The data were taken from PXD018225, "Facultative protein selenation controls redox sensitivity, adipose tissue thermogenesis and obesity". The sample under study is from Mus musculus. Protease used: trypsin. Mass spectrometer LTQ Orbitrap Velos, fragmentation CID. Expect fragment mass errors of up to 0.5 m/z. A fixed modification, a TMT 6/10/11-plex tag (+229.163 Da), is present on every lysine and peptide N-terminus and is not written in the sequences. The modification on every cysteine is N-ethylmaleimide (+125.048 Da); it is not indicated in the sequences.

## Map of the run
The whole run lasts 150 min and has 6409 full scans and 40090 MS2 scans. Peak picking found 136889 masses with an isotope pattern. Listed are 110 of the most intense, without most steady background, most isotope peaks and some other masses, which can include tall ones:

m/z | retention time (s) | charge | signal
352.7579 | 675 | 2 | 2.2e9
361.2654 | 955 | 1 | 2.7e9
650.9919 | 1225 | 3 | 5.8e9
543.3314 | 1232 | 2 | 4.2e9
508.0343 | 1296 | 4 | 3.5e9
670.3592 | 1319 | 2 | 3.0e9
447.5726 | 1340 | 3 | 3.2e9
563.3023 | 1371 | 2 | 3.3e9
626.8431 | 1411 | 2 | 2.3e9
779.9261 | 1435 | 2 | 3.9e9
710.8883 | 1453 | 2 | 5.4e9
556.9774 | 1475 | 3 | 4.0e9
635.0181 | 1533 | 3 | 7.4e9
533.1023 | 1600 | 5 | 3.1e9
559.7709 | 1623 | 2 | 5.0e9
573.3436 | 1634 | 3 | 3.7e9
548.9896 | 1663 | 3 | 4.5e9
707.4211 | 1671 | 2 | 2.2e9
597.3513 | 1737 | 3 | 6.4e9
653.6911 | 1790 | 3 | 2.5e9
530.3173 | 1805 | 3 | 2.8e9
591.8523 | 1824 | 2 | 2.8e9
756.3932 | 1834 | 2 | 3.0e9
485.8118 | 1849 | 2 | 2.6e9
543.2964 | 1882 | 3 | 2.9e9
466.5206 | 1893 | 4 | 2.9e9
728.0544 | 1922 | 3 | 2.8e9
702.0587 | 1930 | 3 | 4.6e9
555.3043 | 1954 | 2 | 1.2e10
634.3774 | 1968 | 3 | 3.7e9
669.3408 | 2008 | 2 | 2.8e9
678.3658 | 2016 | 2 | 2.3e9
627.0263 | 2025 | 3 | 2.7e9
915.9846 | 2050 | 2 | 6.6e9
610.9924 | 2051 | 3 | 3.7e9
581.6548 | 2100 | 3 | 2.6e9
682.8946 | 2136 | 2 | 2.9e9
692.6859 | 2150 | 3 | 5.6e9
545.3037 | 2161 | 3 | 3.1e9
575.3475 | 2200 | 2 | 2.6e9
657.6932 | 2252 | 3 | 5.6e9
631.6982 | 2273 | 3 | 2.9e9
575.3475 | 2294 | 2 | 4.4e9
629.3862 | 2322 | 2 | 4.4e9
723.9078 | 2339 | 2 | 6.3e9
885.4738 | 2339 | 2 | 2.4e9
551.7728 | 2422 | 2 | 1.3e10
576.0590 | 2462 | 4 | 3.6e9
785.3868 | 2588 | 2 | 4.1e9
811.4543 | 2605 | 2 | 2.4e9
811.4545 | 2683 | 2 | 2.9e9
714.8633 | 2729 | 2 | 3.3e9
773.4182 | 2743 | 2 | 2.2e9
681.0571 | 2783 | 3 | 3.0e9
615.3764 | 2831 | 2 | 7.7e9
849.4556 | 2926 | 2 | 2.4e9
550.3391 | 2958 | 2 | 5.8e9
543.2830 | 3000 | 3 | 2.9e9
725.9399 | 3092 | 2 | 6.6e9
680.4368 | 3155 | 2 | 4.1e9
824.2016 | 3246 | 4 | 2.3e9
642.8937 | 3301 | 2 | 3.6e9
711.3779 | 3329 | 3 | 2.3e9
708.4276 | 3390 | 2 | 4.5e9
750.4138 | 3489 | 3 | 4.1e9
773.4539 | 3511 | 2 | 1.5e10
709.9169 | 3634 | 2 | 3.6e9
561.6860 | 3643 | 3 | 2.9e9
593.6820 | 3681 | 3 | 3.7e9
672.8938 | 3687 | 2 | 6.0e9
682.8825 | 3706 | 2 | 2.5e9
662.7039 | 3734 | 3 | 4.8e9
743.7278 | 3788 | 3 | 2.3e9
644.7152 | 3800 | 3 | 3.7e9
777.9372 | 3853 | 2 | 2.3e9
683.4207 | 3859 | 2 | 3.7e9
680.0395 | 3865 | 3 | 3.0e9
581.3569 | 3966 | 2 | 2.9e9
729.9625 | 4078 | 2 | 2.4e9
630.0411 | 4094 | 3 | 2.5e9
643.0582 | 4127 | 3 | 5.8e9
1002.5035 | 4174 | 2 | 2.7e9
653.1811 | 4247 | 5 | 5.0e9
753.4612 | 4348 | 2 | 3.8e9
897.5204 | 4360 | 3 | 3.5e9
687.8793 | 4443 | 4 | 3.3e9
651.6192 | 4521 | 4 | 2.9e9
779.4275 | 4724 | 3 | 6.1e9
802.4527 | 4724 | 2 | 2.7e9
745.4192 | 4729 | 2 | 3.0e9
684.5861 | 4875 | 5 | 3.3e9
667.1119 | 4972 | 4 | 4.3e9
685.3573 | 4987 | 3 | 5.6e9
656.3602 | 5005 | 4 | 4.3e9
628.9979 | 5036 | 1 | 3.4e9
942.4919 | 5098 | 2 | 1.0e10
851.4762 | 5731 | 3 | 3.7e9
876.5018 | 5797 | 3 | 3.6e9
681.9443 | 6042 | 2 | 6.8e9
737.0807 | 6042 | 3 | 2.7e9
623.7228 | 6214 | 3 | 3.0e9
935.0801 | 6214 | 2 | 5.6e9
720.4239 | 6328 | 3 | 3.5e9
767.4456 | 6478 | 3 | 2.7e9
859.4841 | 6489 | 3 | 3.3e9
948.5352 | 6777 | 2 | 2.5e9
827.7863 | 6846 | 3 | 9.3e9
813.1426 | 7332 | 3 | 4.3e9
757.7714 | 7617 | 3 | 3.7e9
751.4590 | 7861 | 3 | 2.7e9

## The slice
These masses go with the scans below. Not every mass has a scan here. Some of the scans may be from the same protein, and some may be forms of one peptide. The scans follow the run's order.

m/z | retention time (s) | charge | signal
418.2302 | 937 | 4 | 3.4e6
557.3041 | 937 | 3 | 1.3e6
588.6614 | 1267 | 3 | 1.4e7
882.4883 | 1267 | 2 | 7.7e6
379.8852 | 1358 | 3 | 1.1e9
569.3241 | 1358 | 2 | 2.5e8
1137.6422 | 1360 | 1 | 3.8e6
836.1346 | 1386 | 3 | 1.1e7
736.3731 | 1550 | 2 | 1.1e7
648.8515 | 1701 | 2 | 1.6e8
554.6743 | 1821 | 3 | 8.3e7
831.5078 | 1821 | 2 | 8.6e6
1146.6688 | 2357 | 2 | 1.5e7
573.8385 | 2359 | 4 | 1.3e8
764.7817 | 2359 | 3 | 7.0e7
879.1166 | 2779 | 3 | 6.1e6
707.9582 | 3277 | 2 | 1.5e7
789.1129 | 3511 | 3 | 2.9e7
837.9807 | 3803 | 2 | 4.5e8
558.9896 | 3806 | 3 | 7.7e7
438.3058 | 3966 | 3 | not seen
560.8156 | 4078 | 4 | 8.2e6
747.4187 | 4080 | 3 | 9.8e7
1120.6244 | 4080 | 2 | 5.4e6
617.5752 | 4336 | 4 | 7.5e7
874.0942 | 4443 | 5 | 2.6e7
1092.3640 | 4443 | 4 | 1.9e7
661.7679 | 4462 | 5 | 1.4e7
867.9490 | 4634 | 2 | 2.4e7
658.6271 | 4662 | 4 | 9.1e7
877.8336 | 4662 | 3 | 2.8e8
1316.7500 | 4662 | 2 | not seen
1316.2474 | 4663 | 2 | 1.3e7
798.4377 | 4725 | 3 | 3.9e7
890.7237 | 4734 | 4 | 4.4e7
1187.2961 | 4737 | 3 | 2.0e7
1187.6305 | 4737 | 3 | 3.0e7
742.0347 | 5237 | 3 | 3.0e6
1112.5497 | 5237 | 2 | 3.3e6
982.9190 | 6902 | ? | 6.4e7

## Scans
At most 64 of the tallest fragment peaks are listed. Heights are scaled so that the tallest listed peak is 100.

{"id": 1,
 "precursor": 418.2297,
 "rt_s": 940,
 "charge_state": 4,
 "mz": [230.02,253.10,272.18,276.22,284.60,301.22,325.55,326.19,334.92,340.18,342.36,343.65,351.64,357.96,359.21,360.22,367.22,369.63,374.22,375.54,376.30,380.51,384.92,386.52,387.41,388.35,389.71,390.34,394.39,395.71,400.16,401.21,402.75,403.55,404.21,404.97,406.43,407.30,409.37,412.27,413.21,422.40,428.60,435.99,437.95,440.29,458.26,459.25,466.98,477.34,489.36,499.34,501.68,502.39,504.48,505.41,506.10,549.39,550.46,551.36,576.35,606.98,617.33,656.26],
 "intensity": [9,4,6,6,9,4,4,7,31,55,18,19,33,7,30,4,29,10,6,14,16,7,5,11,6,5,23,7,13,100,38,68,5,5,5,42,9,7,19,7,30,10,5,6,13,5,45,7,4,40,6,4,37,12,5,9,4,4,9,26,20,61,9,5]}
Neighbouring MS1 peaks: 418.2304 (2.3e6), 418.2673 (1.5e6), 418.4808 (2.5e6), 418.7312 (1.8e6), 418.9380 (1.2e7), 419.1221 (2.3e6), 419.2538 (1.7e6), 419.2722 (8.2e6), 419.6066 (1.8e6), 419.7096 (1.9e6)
Annotated peaks: y(2) (272.18), y(3) (359.21), y(4) (458.26), y(6)^2 (334.92), y(8)^2 (477.34), b(6)^2 (501.68), b(7)^2 (550.46), b(8)^2 (606.98), b(8)^3 (404.97), y(3) isotope (360.22), y(4) isotope (459.25)
Top hit: RGHHGCPLVSPR
Match probability: 0.95
Not ruled out: none
From: Protein ABHD15 (Abhd15, Q5F2F2)

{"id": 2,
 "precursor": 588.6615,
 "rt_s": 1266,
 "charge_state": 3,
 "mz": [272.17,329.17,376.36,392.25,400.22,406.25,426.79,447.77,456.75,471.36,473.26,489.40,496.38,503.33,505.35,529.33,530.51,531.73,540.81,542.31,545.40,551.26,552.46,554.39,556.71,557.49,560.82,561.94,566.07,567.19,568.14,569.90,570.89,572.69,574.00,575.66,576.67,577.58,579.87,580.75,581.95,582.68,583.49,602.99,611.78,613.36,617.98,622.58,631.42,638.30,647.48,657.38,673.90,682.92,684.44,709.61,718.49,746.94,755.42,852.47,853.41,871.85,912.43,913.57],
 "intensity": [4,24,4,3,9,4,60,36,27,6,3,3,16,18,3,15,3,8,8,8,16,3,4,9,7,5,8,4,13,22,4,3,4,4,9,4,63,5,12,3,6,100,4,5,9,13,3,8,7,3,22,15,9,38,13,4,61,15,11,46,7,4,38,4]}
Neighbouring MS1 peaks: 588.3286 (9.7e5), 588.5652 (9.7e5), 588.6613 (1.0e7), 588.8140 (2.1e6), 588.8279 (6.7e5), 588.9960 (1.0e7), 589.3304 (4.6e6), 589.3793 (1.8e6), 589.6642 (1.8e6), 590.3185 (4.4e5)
Annotated peaks: y(2) (272.17), y(3) (329.17), y(4) (400.22), y(5) (471.36), y(6) (542.31), y(7) (613.36), y(8) (684.44), y(9) (755.42), y(10) (852.47), y(10)^2 (426.79), y(13)^2 (554.39), y(15)^2 (631.42), b(3) (503.33), b(5) (657.38), b(8) (912.43), b(8)^2 (456.75), b(9)^2 (505.35), b(10)^2 (540.81), b(11)^2 (576.67), b(12)^2 (611.78), b(13)^2 (647.48), b(14)^2 (682.92), b(15)^2 (718.49), b(16)^2 (746.94), y(13)-18^2 (545.40), y(14)-18^2 (574.00), b(9)-18^2 (496.38), y(10) isotope (853.41), b(8) isotope (913.57)
Top hit: TATPGPGTPAAAAAAGPR
Match probability: 0.99
Not ruled out: none
From: MKIAA0205 protein (Lpgat1, Q6A0A4)

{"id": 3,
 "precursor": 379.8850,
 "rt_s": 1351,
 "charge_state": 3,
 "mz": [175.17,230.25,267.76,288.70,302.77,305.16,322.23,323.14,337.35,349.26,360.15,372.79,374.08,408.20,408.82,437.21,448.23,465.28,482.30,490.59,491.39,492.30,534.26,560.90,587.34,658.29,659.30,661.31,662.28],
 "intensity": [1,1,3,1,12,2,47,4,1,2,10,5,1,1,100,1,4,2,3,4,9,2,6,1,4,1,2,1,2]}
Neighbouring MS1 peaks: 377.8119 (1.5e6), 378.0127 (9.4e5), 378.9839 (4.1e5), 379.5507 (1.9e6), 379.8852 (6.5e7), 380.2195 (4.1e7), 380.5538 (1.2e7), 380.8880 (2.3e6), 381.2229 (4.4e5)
Annotated peaks: y(2) (322.23), y(4) (534.26), y(4)^2 (267.76), b(2) (448.23), b(3)^2 (302.77), b(5)^2 (408.82), b(6)^2 (482.30), b(3)-17 (587.34)
Top hit: FARPDFR
Match probability: 0.90
Not ruled out: none
From: PRA1 family protein 3 (Arl6ip5, Q8R5J9)

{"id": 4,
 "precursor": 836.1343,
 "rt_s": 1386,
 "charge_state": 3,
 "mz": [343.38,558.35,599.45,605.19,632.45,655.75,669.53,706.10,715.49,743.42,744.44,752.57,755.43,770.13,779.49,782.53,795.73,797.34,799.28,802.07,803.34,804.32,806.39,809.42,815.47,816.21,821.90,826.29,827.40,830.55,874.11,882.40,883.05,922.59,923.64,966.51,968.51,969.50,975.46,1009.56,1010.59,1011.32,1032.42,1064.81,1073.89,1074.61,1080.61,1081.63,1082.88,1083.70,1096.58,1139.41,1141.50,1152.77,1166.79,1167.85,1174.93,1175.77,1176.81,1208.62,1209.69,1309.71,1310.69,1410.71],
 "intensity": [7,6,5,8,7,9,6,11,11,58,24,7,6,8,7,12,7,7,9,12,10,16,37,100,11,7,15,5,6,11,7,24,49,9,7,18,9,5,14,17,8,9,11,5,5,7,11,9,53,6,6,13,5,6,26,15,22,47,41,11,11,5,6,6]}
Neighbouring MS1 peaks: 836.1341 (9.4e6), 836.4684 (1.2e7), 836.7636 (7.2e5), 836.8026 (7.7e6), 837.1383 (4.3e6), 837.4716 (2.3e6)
Annotated peaks: y(6) (922.59), y(7) (1009.56), y(8) (1080.61), y(10) (1208.62), y(11) (1309.71), y(11)^2 (655.75), y(12) (1410.71), y(12)^2 (706.10), y(13)^2 (770.13), y(15)^2 (882.40), y(17)^2 (975.46), y(18)^2 (1032.42), y(19)^2 (1082.88), b(1) (343.38), b(3) (558.35), b(5) (743.42), b(7) (968.51), b(8) (1096.58), b(15)^2 (821.90), b(19)^2 (1166.79), b(11)-18^2 (669.53), a(5) (715.49), b(5) isotope (744.44), b(7) isotope (969.50), y(7) isotope (1010.59), y(8) isotope (1081.63)
Top hit: ITNGQPQQTTGAASGGYIKR
Match probability: 0.99
Not ruled out: none
From: Synaptosomal-associated protein 23 (Snap23, O09044)

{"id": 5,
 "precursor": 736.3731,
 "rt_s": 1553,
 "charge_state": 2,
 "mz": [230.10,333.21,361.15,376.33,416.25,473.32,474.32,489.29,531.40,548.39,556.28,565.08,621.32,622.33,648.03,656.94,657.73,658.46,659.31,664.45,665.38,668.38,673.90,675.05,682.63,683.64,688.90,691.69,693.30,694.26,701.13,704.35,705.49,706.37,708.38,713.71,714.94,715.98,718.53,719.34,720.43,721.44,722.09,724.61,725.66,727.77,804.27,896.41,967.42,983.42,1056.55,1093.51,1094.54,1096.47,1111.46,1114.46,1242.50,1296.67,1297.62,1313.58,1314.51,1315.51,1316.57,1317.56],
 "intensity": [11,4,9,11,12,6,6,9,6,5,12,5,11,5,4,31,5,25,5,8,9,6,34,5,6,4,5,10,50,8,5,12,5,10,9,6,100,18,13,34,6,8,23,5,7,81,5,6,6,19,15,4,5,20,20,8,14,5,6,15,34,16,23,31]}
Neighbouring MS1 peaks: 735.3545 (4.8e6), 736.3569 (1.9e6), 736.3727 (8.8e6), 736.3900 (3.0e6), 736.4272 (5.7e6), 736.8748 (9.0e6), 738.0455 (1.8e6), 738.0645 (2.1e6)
Annotated peaks: y(1) (376.33), y(3) (668.38), y(4) (896.41), y(5) (983.42), y(6) (1111.46), y(6)^2 (556.28), b(1) (361.15), b(2) (489.29), b(4) (804.27), b(5) (967.42), b(6) (1096.47), y(6)-18 (1093.51), y(6)-17 (1094.54), a(1) (333.21), a(3) (548.39), parent-18^2 (727.77)
Top hit: MQSCYEK
Match probability: 0.99
Not ruled out: none
From: Protein Niban 2 (Niban2, Q8R1F1)

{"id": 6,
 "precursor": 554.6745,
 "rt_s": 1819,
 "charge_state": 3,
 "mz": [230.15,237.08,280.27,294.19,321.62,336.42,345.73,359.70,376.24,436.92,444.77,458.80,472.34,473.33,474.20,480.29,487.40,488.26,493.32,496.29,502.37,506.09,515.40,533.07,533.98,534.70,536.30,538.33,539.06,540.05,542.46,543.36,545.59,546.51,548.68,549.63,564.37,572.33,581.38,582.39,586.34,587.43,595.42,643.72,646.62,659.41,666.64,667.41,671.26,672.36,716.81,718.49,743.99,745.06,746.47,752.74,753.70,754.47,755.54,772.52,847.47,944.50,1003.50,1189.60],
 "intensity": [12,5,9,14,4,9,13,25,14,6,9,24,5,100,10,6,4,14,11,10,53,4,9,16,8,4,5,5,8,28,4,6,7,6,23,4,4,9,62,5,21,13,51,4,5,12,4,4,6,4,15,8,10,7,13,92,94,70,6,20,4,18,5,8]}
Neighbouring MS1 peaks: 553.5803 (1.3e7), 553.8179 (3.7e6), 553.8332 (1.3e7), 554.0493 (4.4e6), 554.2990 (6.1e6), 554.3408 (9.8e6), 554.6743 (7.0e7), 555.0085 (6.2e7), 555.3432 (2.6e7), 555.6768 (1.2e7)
Annotated peaks: y(1) (376.24), y(2) (473.33), y(3) (659.41), y(4) (746.47), y(5) (847.47), y(6) (944.50), y(7)^2 (538.33), b(1)^2 (294.19), b(2) (718.49), b(2)^2 (359.70), b(4)^2 (458.80), b(5) (1003.50), b(5)^2 (502.37), b(6) (1189.60), b(6)^2 (595.42), b(5)-18^2 (493.32), b(6)-18^2 (586.34), parent-18^3 (548.68), y(2) isotope (474.20)
Top hit: KMPTSWPK
Match probability: 0.99
Not ruled out: none
From: Lipase maturation factor 2 (Lmf2, Q8C3X8)

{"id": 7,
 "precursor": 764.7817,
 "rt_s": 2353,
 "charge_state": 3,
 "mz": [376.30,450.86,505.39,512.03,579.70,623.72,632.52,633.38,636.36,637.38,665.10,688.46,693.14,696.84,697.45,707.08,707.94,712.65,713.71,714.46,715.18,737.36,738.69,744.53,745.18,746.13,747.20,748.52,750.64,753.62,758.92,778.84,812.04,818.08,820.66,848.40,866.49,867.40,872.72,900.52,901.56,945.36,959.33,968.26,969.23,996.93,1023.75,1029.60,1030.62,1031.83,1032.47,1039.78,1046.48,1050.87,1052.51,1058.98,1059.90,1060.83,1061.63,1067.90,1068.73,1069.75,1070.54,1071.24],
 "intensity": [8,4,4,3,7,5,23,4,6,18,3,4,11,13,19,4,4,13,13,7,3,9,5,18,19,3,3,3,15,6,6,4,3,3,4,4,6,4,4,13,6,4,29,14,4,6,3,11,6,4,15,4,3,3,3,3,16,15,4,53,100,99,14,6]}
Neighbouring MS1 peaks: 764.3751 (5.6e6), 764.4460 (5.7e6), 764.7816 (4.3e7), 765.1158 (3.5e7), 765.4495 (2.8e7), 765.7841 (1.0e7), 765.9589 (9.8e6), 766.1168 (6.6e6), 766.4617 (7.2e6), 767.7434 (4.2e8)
Annotated peaks: y(1) (376.30), y(2) (505.39), y(3) (636.36), y(4) (737.36), y(5) (866.49), y(8)^2 (632.52), y(9)^2 (696.84), y(11)^2 (818.08), b(4) (900.52), b(5) (1029.60), b(12)^2 (959.33), y(5)-18 (848.40), b(4) isotope (901.56), b(5) isotope (1030.62)
Top hit: AKLEEQLRETMEK
Match probability: 0.99
Not ruled out: none
From: GrpE protein homolog 1, mitochondrial (Grpel1, Q99LP6)

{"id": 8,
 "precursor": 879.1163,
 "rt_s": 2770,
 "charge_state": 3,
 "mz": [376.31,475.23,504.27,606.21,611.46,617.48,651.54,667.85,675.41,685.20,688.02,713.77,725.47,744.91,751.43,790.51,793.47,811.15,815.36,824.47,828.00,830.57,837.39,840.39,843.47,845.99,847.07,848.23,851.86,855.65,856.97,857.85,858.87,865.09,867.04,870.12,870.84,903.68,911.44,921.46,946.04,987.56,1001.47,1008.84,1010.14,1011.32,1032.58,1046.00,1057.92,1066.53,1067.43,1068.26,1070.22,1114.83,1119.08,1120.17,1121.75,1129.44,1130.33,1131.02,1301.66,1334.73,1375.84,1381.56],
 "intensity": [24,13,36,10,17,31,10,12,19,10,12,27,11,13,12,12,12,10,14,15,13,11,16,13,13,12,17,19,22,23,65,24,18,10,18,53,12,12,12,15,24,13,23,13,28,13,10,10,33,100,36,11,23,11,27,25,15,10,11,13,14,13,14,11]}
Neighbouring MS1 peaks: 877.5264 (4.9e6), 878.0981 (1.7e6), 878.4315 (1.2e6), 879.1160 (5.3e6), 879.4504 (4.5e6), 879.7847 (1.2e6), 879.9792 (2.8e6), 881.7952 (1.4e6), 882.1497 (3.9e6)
Annotated peaks: y(1) (376.31), y(2) (504.27), y(3) (617.48), y(6) (987.56), y(9) (1301.66), y(9)^2 (651.54), b(4) (675.41), b(5) (790.51), b(6) (921.46), b(9)^2 (611.46), b(10) (1334.73), b(10)^2 (667.85), b(11)^2 (725.47), b(15)^2 (946.04), b(16)^2 (1010.14), b(17)^2 (1066.53), y(5)-18 (855.65), b(17)-18^2 (1057.92), b(18)-18^2 (1121.75)
Top hit: NM(+15.99)ALDMGNEIDAQNQQIQK
Match probability: 0.85
Not ruled out: NMALDM(+15.99)GNEIDAQNQQIQK, probability 0.05
The peaks do not settle the modification site.
From: Synaptosomal-associated protein 23 (Snap23, O09044)

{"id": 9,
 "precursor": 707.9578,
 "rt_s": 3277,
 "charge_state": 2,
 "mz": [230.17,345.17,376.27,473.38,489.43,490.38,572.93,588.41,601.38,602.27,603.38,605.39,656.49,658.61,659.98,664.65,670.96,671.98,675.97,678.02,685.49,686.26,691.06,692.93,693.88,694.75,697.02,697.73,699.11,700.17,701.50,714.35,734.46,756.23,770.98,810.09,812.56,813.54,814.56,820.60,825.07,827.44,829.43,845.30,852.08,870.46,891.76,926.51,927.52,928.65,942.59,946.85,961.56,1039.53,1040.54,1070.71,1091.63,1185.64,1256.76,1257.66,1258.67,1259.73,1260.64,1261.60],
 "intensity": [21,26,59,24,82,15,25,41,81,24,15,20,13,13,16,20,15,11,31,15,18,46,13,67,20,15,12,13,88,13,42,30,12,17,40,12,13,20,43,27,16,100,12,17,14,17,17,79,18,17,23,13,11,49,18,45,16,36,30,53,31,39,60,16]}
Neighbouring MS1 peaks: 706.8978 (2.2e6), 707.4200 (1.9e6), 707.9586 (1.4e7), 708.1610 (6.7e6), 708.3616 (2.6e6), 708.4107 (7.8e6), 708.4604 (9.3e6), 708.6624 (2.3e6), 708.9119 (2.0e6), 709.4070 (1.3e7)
Annotated peaks: y(1) (376.27), y(2) (489.43), y(3) (588.41), y(4) (701.50), y(5) (814.56), y(6) (942.59), y(7) (1070.71), b(1) (345.17), b(2) (473.38), b(3) (601.38), b(4) (714.35), b(5) (827.44), b(6) (926.51), b(7) (1039.53), parent-18^2 (699.11), y(2) isotope (490.38), b(3) isotope (602.27), b(6) isotope (927.52), b(7) isotope (1040.54)
Top hit: DQQLLVLK
Match probability: 0.99
Not ruled out: none
From: MKIAA0205 protein (Lpgat1, Q6A0A4)

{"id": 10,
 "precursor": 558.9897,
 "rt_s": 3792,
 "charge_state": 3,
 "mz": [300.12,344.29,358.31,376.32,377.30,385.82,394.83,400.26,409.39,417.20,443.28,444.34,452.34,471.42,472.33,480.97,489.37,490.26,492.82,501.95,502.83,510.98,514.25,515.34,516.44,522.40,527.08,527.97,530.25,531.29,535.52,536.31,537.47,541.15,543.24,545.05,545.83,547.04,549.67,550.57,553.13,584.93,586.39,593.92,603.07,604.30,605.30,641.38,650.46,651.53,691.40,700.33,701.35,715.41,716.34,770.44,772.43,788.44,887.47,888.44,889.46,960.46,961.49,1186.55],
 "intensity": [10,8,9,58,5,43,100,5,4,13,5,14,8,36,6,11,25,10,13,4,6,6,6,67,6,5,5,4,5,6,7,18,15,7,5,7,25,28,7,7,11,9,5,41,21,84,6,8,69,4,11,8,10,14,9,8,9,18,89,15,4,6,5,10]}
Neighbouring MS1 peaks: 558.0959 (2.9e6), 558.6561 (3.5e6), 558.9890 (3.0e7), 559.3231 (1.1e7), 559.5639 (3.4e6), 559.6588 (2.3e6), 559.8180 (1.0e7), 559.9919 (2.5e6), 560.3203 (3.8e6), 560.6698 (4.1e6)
Annotated peaks: y(1) (376.32), y(2) (489.37), y(3) (604.30), y(4) (691.40), y(5) (788.44), y(5)^2 (394.83), y(6)^2 (452.34), y(7) (960.46), y(7)^2 (480.97), y(9)^2 (603.07), b(4) (715.41), b(5) (772.43), b(6) (887.47), b(6)^2 (444.34), b(7)^2 (492.82), b(8)^2 (536.31), b(9) (1186.55), b(9)^2 (593.92), b(10)^2 (650.46), y(3)-18 (586.39), y(5)-18 (770.44), y(5)-18^2 (385.82), b(9)-18^2 (584.93), b(10)-18^2 (641.38), y(1)-18 or b(4)^2 (358.31), b(2) or y(2)-18 (471.42), parent-18^3 (553.13), y(1) isotope (377.30), y(2) isotope (490.26), y(3) isotope (605.30), b(6) isotope (888.44), y(7) isotope (961.49)
Top hit: LQPFGDPSDLK
Match probability: 0.99
Not ruled out: none
From: Protein ABHD15 (Abhd15, Q5F2F2)

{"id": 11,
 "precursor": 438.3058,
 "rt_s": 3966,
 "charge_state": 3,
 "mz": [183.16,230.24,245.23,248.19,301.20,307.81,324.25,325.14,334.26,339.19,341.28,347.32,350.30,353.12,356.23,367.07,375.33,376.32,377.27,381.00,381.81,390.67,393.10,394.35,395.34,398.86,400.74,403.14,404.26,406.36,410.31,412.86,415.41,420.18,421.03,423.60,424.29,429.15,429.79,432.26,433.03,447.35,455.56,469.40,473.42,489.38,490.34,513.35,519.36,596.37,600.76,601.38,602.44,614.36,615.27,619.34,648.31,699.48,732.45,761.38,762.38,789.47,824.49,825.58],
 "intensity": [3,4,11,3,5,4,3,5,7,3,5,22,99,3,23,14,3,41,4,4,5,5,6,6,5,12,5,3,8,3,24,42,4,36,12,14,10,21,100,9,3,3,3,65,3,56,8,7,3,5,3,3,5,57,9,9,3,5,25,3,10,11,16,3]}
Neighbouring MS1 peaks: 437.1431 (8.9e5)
Annotated peaks: y(1) (376.32), y(2) (489.38), y(2)^2 (245.23), y(3) (602.44), y(4) (699.48), y(4)^2 (350.30), y(5)^2 (400.74), b(3) (513.35), b(4) (614.36), b(5)^2 (356.23), b(6) (824.49), b(6)^2 (412.86), b(7)^2 (469.40), b(5)-18^2 (347.32), parent-18^3 (432.26), y(1) isotope (377.27), y(2) isotope (490.34), b(4) isotope (615.27), b(6) isotope (825.58)
Top hit: GLITPIIK
Match probability: 0.99
Not ruled out: none
From: Pyruvate dehydrogenase protein X component, mitochondrial (Pdhx, Q8BKZ9)

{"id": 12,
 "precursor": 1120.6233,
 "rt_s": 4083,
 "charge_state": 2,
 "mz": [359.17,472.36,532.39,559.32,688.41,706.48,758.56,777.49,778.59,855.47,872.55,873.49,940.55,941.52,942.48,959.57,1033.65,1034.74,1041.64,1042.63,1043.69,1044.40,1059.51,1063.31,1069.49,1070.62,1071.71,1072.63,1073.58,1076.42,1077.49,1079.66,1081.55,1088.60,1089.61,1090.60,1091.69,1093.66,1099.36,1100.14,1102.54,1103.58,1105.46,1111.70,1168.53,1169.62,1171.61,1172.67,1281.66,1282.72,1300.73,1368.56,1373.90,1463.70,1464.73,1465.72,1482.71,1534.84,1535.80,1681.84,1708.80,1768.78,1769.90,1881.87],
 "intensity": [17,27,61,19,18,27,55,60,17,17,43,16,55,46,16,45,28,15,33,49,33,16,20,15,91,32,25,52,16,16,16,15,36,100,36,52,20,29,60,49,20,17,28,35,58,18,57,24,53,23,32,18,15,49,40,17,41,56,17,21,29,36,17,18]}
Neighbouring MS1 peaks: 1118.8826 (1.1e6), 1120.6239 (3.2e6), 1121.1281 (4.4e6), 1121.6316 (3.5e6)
Annotated peaks: y(2) (532.39), y(4) (758.56), y(5) (872.55), y(6) (959.57), y(7) (1072.63), y(8) (1171.61), y(9) (1300.73), y(10) (1463.70), y(11) (1534.84), y(12) (1681.84), y(13) (1768.78), y(14) (1881.87), b(1) (359.17), b(2) (472.36), b(3) (559.32), b(4) (706.48), b(5) (777.49), b(6) (940.55), b(7) (1069.49), b(8) (1168.53), b(9) (1281.66), b(10) (1368.56), b(11) (1482.71), b(13) (1708.80), b(14)^2 (1033.65), y(5)-17 (855.47), b(4)-18 (688.41), parent-18^2 (1111.70), b(5) isotope (778.59), y(5) isotope (873.49), b(7) isotope (1070.62), y(7) isotope (1073.58), b(8) isotope (1169.62), y(8) isotope (1172.67), b(9) isotope (1282.72), y(10) isotope (1464.73), y(11) isotope (1535.80), y(13) isotope (1769.90)
Top hit: EISFAYEVLSNPEKR
Match probability: 0.99
Not ruled out: none
From: DnaJ homolog subfamily A member 2 (Dnaja2, Q9QYJ0)

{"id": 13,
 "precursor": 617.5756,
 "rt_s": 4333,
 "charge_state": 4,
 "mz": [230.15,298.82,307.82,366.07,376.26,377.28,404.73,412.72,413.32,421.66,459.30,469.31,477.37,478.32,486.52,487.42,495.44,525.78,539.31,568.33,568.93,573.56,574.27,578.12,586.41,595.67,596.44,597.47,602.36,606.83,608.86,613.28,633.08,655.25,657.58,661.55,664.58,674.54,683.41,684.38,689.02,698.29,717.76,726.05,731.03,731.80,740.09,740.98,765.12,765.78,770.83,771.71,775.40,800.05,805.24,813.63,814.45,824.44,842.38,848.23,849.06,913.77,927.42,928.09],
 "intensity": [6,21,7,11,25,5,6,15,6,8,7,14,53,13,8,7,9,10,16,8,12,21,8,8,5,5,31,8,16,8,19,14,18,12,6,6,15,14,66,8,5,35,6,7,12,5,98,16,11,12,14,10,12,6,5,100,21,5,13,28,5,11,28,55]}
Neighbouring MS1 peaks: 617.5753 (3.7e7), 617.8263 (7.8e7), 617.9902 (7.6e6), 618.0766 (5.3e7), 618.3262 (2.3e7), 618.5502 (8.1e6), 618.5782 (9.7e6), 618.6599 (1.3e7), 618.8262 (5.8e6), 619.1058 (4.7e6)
Annotated peaks: y(1) (376.26), y(2) (477.37), y(3)^2 (307.82), y(4) (842.38), y(7)^2 (602.36), b(4) (574.27), b(8)^2 (568.33), b(9)^2 (633.08), b(10)^2 (683.41), b(11)^2 (740.09), b(12)^2 (813.63), b(13)^2 (927.42), b(14)^3 (664.58), b(15)^3 (698.29), y(2)-18 (459.30), y(4)-18 (824.44), b(10)-18^2 (674.54), parent-18^4 (613.28), y(1) isotope (377.28), y(2) isotope (478.32)
Top hit: SGSLREFEETLFCHTK
Match probability: 0.99
Not ruled out: none
From: Protein ABHD15 (Abhd15, Q5F2F2)

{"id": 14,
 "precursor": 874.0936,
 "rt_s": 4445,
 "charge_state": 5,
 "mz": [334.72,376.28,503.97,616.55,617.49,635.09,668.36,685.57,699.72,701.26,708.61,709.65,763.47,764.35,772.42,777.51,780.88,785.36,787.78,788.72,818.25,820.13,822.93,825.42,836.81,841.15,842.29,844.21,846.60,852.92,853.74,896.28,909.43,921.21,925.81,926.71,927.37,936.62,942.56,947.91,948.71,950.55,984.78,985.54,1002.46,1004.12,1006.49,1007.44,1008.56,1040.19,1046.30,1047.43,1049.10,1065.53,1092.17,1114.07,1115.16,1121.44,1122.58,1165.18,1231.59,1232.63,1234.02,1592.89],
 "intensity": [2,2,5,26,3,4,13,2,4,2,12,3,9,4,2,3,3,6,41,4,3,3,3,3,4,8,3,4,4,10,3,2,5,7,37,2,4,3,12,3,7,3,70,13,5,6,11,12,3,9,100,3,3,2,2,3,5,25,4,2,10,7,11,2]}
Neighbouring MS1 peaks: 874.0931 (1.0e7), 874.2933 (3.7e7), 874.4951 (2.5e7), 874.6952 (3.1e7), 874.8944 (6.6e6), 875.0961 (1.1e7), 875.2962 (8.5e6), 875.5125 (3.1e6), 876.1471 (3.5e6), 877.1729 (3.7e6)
Annotated peaks: y(5) (668.36), y(5)^2 (334.72), y(7) (909.43), y(8) (1006.49), y(8)^2 (503.97), y(10) (1231.59), y(10)^2 (616.55), y(12)^2 (708.61), y(13)^2 (772.42), y(14)^2 (822.93), y(18)^2 (1004.12), b(7)^2 (635.09), b(16)^3 (787.78), b(22)^3 (984.78), b(24)^3 (1046.30), b(26)^3 (1121.44), b(29)^3 (1234.02), b(10)^2 or y(6)-18 (763.47), y(10) isotope (1232.63)
Top hit: QVEIPKDVSAPPPVSKPPAPTQPSPQPQIPCPAR
Match probability: 0.90
Not ruled out: none
From: Pyruvate dehydrogenase protein X component, mitochondrial (Pdhx, Q8BKZ9)

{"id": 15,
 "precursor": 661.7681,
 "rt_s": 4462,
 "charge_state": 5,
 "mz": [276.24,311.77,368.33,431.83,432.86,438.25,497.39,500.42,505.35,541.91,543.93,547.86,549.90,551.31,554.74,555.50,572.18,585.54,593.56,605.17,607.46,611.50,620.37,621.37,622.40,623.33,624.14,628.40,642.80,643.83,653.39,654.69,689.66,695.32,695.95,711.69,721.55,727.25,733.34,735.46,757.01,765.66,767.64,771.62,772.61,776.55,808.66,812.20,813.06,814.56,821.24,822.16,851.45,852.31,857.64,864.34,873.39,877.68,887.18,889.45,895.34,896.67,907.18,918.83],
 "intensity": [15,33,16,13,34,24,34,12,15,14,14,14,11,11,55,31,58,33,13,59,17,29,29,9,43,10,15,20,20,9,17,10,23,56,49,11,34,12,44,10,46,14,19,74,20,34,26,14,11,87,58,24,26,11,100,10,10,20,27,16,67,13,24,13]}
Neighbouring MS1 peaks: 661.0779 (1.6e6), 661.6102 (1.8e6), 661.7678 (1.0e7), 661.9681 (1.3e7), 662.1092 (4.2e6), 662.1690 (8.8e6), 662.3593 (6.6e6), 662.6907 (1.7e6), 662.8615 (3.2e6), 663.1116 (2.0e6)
Annotated peaks: y(2) (505.35), y(8)^2 (721.55), y(9)^2 (757.01), y(11)^2 (877.68), y(11)^3 (585.54), y(15)^3 (733.34), y(16)^3 (771.62), y(17)^3 (814.56), y(18)^3 (857.64), y(19)^3 (895.34), b(2) (438.25), b(3) (551.31), b(3)^2 (276.24), b(4) (622.40), b(4)^2 (311.77), b(5) (735.46), b(5)^2 (368.33), b(6)^2 (432.86), b(7)^2 (497.39), b(8)^2 (554.74), b(9)^2 (611.50), b(12)^2 (776.55), b(4) isotope (623.33)
Top hit: AHLALEEDLNSEIQALDDVHKEK
Match probability: 0.99
Not ruled out: none
From: Transcriptional regulator ATRX (Atrx, Q61687)

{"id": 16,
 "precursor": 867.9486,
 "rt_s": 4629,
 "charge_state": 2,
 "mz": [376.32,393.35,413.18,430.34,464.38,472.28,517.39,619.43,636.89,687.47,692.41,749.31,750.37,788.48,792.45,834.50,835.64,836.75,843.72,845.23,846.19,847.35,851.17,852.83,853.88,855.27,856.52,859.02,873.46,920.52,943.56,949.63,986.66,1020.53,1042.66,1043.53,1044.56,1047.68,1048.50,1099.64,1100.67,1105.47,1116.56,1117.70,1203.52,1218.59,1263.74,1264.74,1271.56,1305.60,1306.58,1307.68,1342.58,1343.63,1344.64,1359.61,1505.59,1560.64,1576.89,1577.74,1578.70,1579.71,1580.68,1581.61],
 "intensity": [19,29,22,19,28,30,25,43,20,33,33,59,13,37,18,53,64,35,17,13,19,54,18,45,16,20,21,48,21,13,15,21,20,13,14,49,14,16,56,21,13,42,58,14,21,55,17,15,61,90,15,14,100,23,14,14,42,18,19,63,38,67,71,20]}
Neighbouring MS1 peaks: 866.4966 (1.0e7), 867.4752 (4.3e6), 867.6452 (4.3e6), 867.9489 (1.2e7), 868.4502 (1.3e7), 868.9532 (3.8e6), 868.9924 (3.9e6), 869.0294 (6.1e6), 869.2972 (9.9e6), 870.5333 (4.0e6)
Annotated peaks: y(4) (430.34), y(5) (517.39), y(7) (687.47), y(8) (873.46), y(10) (1043.53), y(11) (1271.56), y(12) (1342.58), b(1) (393.35), b(2) (464.38), b(3) (692.41), b(4) (749.31), b(6) (1048.50), b(7) (1105.47), b(8) (1218.59), b(9) (1305.60), b(12) (1560.64), y(4)-17 (413.18), a(6) (1020.53), parent-18^2 (859.02), b(4) isotope (750.37), y(10) isotope (1044.56), b(9) isotope (1306.58), y(12) isotope (1343.63)
Top hit: YACGLWGLSPASR
Match probability: 0.99
Not ruled out: none
From: Splicing factor 1 (Sf1, D3YZC9)

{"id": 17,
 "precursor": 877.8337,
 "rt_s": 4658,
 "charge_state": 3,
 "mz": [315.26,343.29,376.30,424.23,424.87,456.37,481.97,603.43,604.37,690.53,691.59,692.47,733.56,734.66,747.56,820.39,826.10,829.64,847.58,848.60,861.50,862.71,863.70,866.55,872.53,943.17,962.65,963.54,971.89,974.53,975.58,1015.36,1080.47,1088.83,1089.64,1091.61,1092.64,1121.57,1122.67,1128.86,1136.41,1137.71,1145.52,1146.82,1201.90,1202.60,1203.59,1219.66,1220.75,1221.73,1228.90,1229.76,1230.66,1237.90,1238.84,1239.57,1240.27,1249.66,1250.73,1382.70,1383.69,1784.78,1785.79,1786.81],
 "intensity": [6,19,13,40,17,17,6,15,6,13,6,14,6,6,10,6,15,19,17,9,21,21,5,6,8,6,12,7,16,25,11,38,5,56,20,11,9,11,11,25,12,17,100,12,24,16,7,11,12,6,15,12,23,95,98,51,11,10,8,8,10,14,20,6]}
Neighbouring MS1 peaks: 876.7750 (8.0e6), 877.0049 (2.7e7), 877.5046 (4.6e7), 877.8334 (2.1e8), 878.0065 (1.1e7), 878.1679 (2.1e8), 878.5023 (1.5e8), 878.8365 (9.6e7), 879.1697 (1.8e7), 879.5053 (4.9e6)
Annotated peaks: y(1) (376.30), y(2) (733.56), y(3) (847.58), y(3)^2 (424.23), y(4) (962.65), y(4)^2 (481.97), y(5) (1091.61), y(6) (1219.66), y(7) (1382.70), y(9)^2 (829.64), y(11)^2 (943.17), y(12)^2 (971.89), y(13)^2 (1015.36), y(14)^2 (1088.83), y(15)^2 (1145.52), b(1) (343.29), b(2) (456.37), b(3) (603.43), b(4) (690.53), b(5) (747.56), b(6) (861.50), b(7) (974.53), b(8) (1121.57), b(9) (1249.66), b(13) (1784.78), b(15)^2 (1128.86), y(6)-17 (1202.60), y(9)-18^2 (820.39), a(1) (315.26), b(3) isotope (604.37), b(4) isotope (691.59), y(3) isotope (848.60), y(4) isotope (963.54), b(7) isotope (975.58), y(5) isotope (1092.64), y(6)-17 isotope (1203.59), b(9) isotope (1250.73)
Top hit: IIFSGNLFQYQEDNKK
Match probability: 0.99
Not ruled out: none
From: Protein Niban 2 (Niban2, Q8R1F1)

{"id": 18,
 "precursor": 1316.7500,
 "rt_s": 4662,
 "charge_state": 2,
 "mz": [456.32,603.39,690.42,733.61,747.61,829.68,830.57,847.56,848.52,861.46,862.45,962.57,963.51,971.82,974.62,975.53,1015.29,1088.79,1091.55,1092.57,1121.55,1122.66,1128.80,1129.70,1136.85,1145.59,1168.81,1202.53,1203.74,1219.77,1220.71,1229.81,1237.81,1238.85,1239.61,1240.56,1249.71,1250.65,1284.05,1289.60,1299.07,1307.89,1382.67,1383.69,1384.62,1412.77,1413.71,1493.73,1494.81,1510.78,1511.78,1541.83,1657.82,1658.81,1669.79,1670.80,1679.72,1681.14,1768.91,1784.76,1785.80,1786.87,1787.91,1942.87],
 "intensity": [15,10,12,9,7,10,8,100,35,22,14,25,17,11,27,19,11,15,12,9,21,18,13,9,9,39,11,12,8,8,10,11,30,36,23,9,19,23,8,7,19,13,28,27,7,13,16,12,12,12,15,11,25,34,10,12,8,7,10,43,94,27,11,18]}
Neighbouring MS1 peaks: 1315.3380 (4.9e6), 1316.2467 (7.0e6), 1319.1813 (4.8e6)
Annotated peaks: y(2) (733.61), y(3) (847.56), y(4) (962.57), y(5) (1091.55), y(6) (1219.77), y(7) (1382.67), y(8) (1510.78), y(9) (1657.82), y(13)^2 (1015.29), y(14)^2 (1088.79), y(15)^2 (1145.59), b(2) (456.32), b(3) (603.39), b(4) (690.42), b(6) (861.46), b(7) (974.62), b(8) (1121.55), b(9) (1249.71), b(10) (1412.77), b(12) (1669.79), b(13) (1784.76), b(15)^2 (1128.80), y(8)-17 (1493.73), y(3) isotope (848.52), b(6) isotope (862.45), y(4) isotope (963.51), b(7) isotope (975.53), y(5) isotope (1092.57), b(8) isotope (1122.66), y(7) isotope (1383.69), y(8)-17 isotope (1494.81), b(12) isotope (1670.80)
Top hit: IIFSGNLFQYQEDNKK as its M+1 isotope
Match probability: 0.80
Not ruled out: IIFSGNLFQYQ(+0.98)EDNKK, probability 0.10
The 1 Da shift has two readings: isotope or deamidation.
From: Protein Niban 2 (Niban2, Q8R1F1)

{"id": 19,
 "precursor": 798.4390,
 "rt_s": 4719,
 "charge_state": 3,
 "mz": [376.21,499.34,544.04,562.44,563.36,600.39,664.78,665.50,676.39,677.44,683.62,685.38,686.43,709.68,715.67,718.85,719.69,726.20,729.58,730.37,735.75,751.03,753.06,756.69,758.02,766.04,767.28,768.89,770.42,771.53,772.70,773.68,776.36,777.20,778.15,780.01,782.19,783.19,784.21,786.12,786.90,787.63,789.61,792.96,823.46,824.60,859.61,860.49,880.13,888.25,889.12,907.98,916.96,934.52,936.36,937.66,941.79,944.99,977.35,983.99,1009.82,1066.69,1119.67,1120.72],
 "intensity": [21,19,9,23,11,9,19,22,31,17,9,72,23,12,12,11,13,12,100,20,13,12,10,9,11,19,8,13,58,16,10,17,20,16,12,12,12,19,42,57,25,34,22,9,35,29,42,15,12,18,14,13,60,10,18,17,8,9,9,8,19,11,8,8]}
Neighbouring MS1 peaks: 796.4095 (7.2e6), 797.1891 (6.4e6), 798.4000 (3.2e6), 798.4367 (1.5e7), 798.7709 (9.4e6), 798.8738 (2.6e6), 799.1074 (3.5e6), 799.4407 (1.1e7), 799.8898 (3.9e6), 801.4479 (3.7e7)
Annotated peaks: y(1) (376.21), y(2) (562.44), y(3) (676.39), y(4) (823.46), y(5) (936.36), b(8)^2 (544.04), b(9)^2 (600.39), b(10)^2 (664.78), b(11)^2 (729.58), b(12)^2 (786.12), b(13)^2 (859.61), b(14)^2 (916.96), b(15)^2 (1009.82), y(2) isotope (563.36), y(3) isotope (677.44)
Top hit: REVSPSSNLEEIFNWK
Match probability: 0.99
Not ruled out: none
From: Protein ABHD15 (Abhd15, Q5F2F2)

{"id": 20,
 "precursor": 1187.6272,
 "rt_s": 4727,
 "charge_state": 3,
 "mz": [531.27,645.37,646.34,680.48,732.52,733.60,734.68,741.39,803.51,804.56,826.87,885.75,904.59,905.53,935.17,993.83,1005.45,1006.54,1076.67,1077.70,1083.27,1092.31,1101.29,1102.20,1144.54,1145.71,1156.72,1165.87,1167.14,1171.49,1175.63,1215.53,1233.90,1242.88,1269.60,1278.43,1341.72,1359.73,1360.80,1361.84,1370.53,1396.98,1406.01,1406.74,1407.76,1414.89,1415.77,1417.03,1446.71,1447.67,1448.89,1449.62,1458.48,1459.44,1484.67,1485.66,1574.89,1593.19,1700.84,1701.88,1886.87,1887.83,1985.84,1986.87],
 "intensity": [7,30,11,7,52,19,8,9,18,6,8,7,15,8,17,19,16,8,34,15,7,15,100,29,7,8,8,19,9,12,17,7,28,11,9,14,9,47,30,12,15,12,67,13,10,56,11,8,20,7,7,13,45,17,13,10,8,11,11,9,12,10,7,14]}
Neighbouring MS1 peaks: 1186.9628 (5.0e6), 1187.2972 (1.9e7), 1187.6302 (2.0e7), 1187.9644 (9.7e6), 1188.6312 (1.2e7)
Annotated peaks: y(4) (645.37), y(5) (732.52), y(6) (803.51), y(7) (904.59), y(8) (1005.45), y(9) (1076.67), y(10) (1175.63), y(12) (1359.73), y(12)^2 (680.48), y(13) (1446.71), y(14) (1574.89), b(5) (741.39), b(11) (1484.67), b(13) (1700.84), b(15) (1886.87), b(16) (1985.84), b(16)^2 (993.83), b(18)^2 (1101.29), b(21)^2 (1242.88), b(22)^2 (1278.43), b(25)^2 (1414.89), b(26)^2 (1458.48), b(29)^2 (1593.19), y(12)-18 (1341.72), b(15)-18^2 (935.17), b(25)-18^2 (1406.01), y(4) isotope (646.34), y(5) isotope (733.60), y(6) isotope (804.56), y(7) isotope (905.53), y(8) isotope (1006.54), y(9) isotope (1077.70), y(12) isotope (1360.80), y(13) isotope (1447.67), b(11) isotope (1485.66), b(13) isotope (1701.88), b(15) isotope (1887.83)
Top hit: LSTPLQTNCTASESVVQSPSVATTASPATK as its M+1 isotope
Match probability: 0.65
Not ruled out: LSTPLQTN(+0.98)CTASESVVQSPSVATTASPATK, probability 0.15; LSTPLQ(+0.98)TNCTASESVVQSPSVATTASPATK, probability 0.05
From: Aminoacyl tRNA synthase complex-interacting multifunctional protein 1 (Aimp1, P31230)

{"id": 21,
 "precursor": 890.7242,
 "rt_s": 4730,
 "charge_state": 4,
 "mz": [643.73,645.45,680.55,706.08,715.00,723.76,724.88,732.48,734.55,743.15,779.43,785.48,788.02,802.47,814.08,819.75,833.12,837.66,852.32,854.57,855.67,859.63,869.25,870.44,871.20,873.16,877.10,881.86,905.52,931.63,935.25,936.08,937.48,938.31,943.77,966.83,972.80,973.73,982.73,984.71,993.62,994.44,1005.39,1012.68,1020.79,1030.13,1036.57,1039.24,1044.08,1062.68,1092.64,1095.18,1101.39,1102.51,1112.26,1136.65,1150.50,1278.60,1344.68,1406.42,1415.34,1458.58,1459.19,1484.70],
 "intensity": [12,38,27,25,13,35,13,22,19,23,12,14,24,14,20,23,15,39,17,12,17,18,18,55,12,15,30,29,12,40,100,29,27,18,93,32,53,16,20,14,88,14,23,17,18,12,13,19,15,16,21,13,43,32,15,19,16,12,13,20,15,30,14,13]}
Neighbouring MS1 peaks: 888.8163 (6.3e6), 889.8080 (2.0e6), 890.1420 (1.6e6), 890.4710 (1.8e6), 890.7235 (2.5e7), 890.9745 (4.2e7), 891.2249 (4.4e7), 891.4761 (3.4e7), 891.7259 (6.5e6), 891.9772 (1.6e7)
Annotated peaks: y(4) (645.45), y(5) (732.48), y(12)^2 (680.55), y(14)^2 (788.02), y(15)^2 (837.66), b(11) (1484.70), b(15)^2 (943.77), b(16)^2 (993.62), b(18)^2 (1101.39), y(6)-18 (785.48), b(15)-18^2 (935.25), b(16)-18^2 (984.71)
Top hit: LSTPLQTNCTASESVVQSPSVATTASPATK
Match probability: 0.90
Not ruled out: none
From: Aminoacyl tRNA synthase complex-interacting multifunctional protein 1 (Aimp1, P31230)

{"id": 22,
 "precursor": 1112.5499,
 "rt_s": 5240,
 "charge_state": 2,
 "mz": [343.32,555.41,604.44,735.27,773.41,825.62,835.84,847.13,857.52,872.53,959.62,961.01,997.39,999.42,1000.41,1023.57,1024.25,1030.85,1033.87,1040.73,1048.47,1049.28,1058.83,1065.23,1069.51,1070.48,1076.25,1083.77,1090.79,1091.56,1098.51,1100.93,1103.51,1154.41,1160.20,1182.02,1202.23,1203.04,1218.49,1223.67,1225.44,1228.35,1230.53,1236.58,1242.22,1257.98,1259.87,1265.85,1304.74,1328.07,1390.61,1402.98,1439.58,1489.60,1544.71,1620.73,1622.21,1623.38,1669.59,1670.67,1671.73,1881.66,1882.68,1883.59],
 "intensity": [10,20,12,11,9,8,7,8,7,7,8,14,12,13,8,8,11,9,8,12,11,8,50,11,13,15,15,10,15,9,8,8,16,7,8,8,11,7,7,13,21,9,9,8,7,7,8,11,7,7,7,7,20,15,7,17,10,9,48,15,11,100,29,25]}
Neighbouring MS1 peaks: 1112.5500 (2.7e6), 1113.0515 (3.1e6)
Annotated peaks: y(7) (735.27), y(9) (997.39), y(10) (1225.44), y(12) (1439.58), y(14) (1669.59), y(14)^2 (835.84), y(16) (1881.66), b(1) (343.32), b(3) (555.41), b(7) (999.42), b(9) (1390.61), b(10) (1489.60), b(11) (1620.73), y(6) or y(10)-18^2 (604.44), parent-18^2 (1103.51), b(7) isotope (1000.41), y(14) isotope (1670.67), y(16) isotope (1882.68)
Top hit: IPDTETLCYVMPSSSAR
Match probability: 0.99
Not ruled out: none
From: G/T mismatch-specific thymine DNA glycosylase (Tdg, P56581)

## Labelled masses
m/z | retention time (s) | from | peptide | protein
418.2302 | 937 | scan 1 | RGHHGCPLVSPR | Abhd15
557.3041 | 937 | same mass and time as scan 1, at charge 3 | RGHHGCPLVSPR | Abhd15
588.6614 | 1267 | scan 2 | TATPGPGTPAAAAAAGPR | Lpgat1
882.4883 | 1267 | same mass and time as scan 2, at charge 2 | TATPGPGTPAAAAAAGPR | Lpgat1
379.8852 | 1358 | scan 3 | FARPDFR | Arl6ip5
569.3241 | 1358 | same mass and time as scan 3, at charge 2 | FARPDFR | Arl6ip5
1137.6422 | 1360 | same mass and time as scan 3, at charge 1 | FARPDFR | Arl6ip5
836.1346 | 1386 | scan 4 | ITNGQPQQTTGAASGGYIKR | Snap23
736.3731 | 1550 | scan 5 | MQSCYEK | Niban2
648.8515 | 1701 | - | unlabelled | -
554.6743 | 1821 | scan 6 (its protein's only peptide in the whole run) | KMPTSWPK | Lmf2 (rests on one peptide)
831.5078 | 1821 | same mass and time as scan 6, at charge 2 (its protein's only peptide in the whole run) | KMPTSWPK | Lmf2 (rests on one peptide)
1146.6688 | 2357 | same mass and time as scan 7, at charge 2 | AKLEEQLRETMEK | Grpel1
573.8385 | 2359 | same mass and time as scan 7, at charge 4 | AKLEEQLRETMEK | Grpel1
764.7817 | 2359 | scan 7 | AKLEEQLRETMEK | Grpel1
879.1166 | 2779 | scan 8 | NM(+15.99)ALDMGNEIDAQNQQIQK (site uncertain) | Snap23
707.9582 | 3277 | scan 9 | DQQLLVLK | Lpgat1
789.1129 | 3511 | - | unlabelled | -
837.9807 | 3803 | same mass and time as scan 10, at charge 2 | LQPFGDPSDLK | Abhd15
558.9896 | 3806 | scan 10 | LQPFGDPSDLK | Abhd15
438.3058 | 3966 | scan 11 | GLITPIIK | Pdhx
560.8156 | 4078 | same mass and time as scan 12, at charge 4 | EISFAYEVLSNPEKR | Dnaja2
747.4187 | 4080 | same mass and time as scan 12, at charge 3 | EISFAYEVLSNPEKR | Dnaja2
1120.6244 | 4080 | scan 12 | EISFAYEVLSNPEKR | Dnaja2
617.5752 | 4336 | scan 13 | SGSLREFEETLFCHTK | Abhd15
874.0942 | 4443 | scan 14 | QVEIPKDVSAPPPVSKPPAPTQPSPQPQIPCPAR | Pdhx
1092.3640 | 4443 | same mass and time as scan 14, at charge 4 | QVEIPKDVSAPPPVSKPPAPTQPSPQPQIPCPAR | Pdhx
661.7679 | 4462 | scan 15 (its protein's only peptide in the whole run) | AHLALEEDLNSEIQALDDVHKEK | Atrx (rests on one peptide)
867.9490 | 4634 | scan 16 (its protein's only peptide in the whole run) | YACGLWGLSPASR | Sf1 (rests on one peptide)
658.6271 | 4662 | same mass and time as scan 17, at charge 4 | IIFSGNLFQYQEDNKK | Niban2
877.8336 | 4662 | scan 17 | IIFSGNLFQYQEDNKK | Niban2
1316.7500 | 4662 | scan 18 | IIFSGNLFQYQEDNKK as its M+1 isotope (uncertain) | Niban2
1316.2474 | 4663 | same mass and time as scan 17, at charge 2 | IIFSGNLFQYQEDNKK | Niban2
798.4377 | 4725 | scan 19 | REVSPSSNLEEIFNWK | Abhd15
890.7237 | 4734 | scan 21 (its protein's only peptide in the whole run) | LSTPLQTNCTASESVVQSPSVATTASPATK | Aimp1 (rests on one peptide)
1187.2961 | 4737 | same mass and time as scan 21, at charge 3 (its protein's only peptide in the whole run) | LSTPLQTNCTASESVVQSPSVATTASPATK | Aimp1 (rests on one peptide)
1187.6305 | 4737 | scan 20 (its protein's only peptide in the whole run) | LSTPLQTNCTASESVVQSPSVATTASPATK as its M+1 isotope (modification uncertain) | Aimp1 (rests on one peptide)
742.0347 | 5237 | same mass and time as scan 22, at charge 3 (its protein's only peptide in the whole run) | IPDTETLCYVMPSSSAR | Tdg (rests on one peptide)
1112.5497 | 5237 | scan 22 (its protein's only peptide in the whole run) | IPDTETLCYVMPSSSAR | Tdg (rests on one peptide)
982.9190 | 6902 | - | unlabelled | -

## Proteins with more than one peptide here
- Scans 1, 10, 13 and 19: 4 peptides of Protein ABHD15 (Abhd15, Q5F2F2). These scans cover residues 185-207, 302-317 and 439-454 of its 459 residues.
- Scans 2 and 9: 2 peptides of MKIAA0205 protein (Lpgat1, Q6A0A4). These scans cover residues 22-39 and 216-223 of its 429 residues.
- Scans 4 and 8: 2 peptides of Synaptosomal-associated protein 23 (Snap23, O09044). These scans cover residues 122-141 and 167-185 of its 210 residues.
- Scans 5, 17 and 18: 2 peptides of Protein Niban 2 (Niban2, Q8R1F1). These scans cover residues 69-84 and 402-408 of its 749 residues.
- Scans 11 and 14: 2 peptides of Pyruvate dehydrogenase protein X component, mitochondrial (Pdhx, Q8BKZ9). These scans cover residues 140-173 and 372-379 of its 501 residues.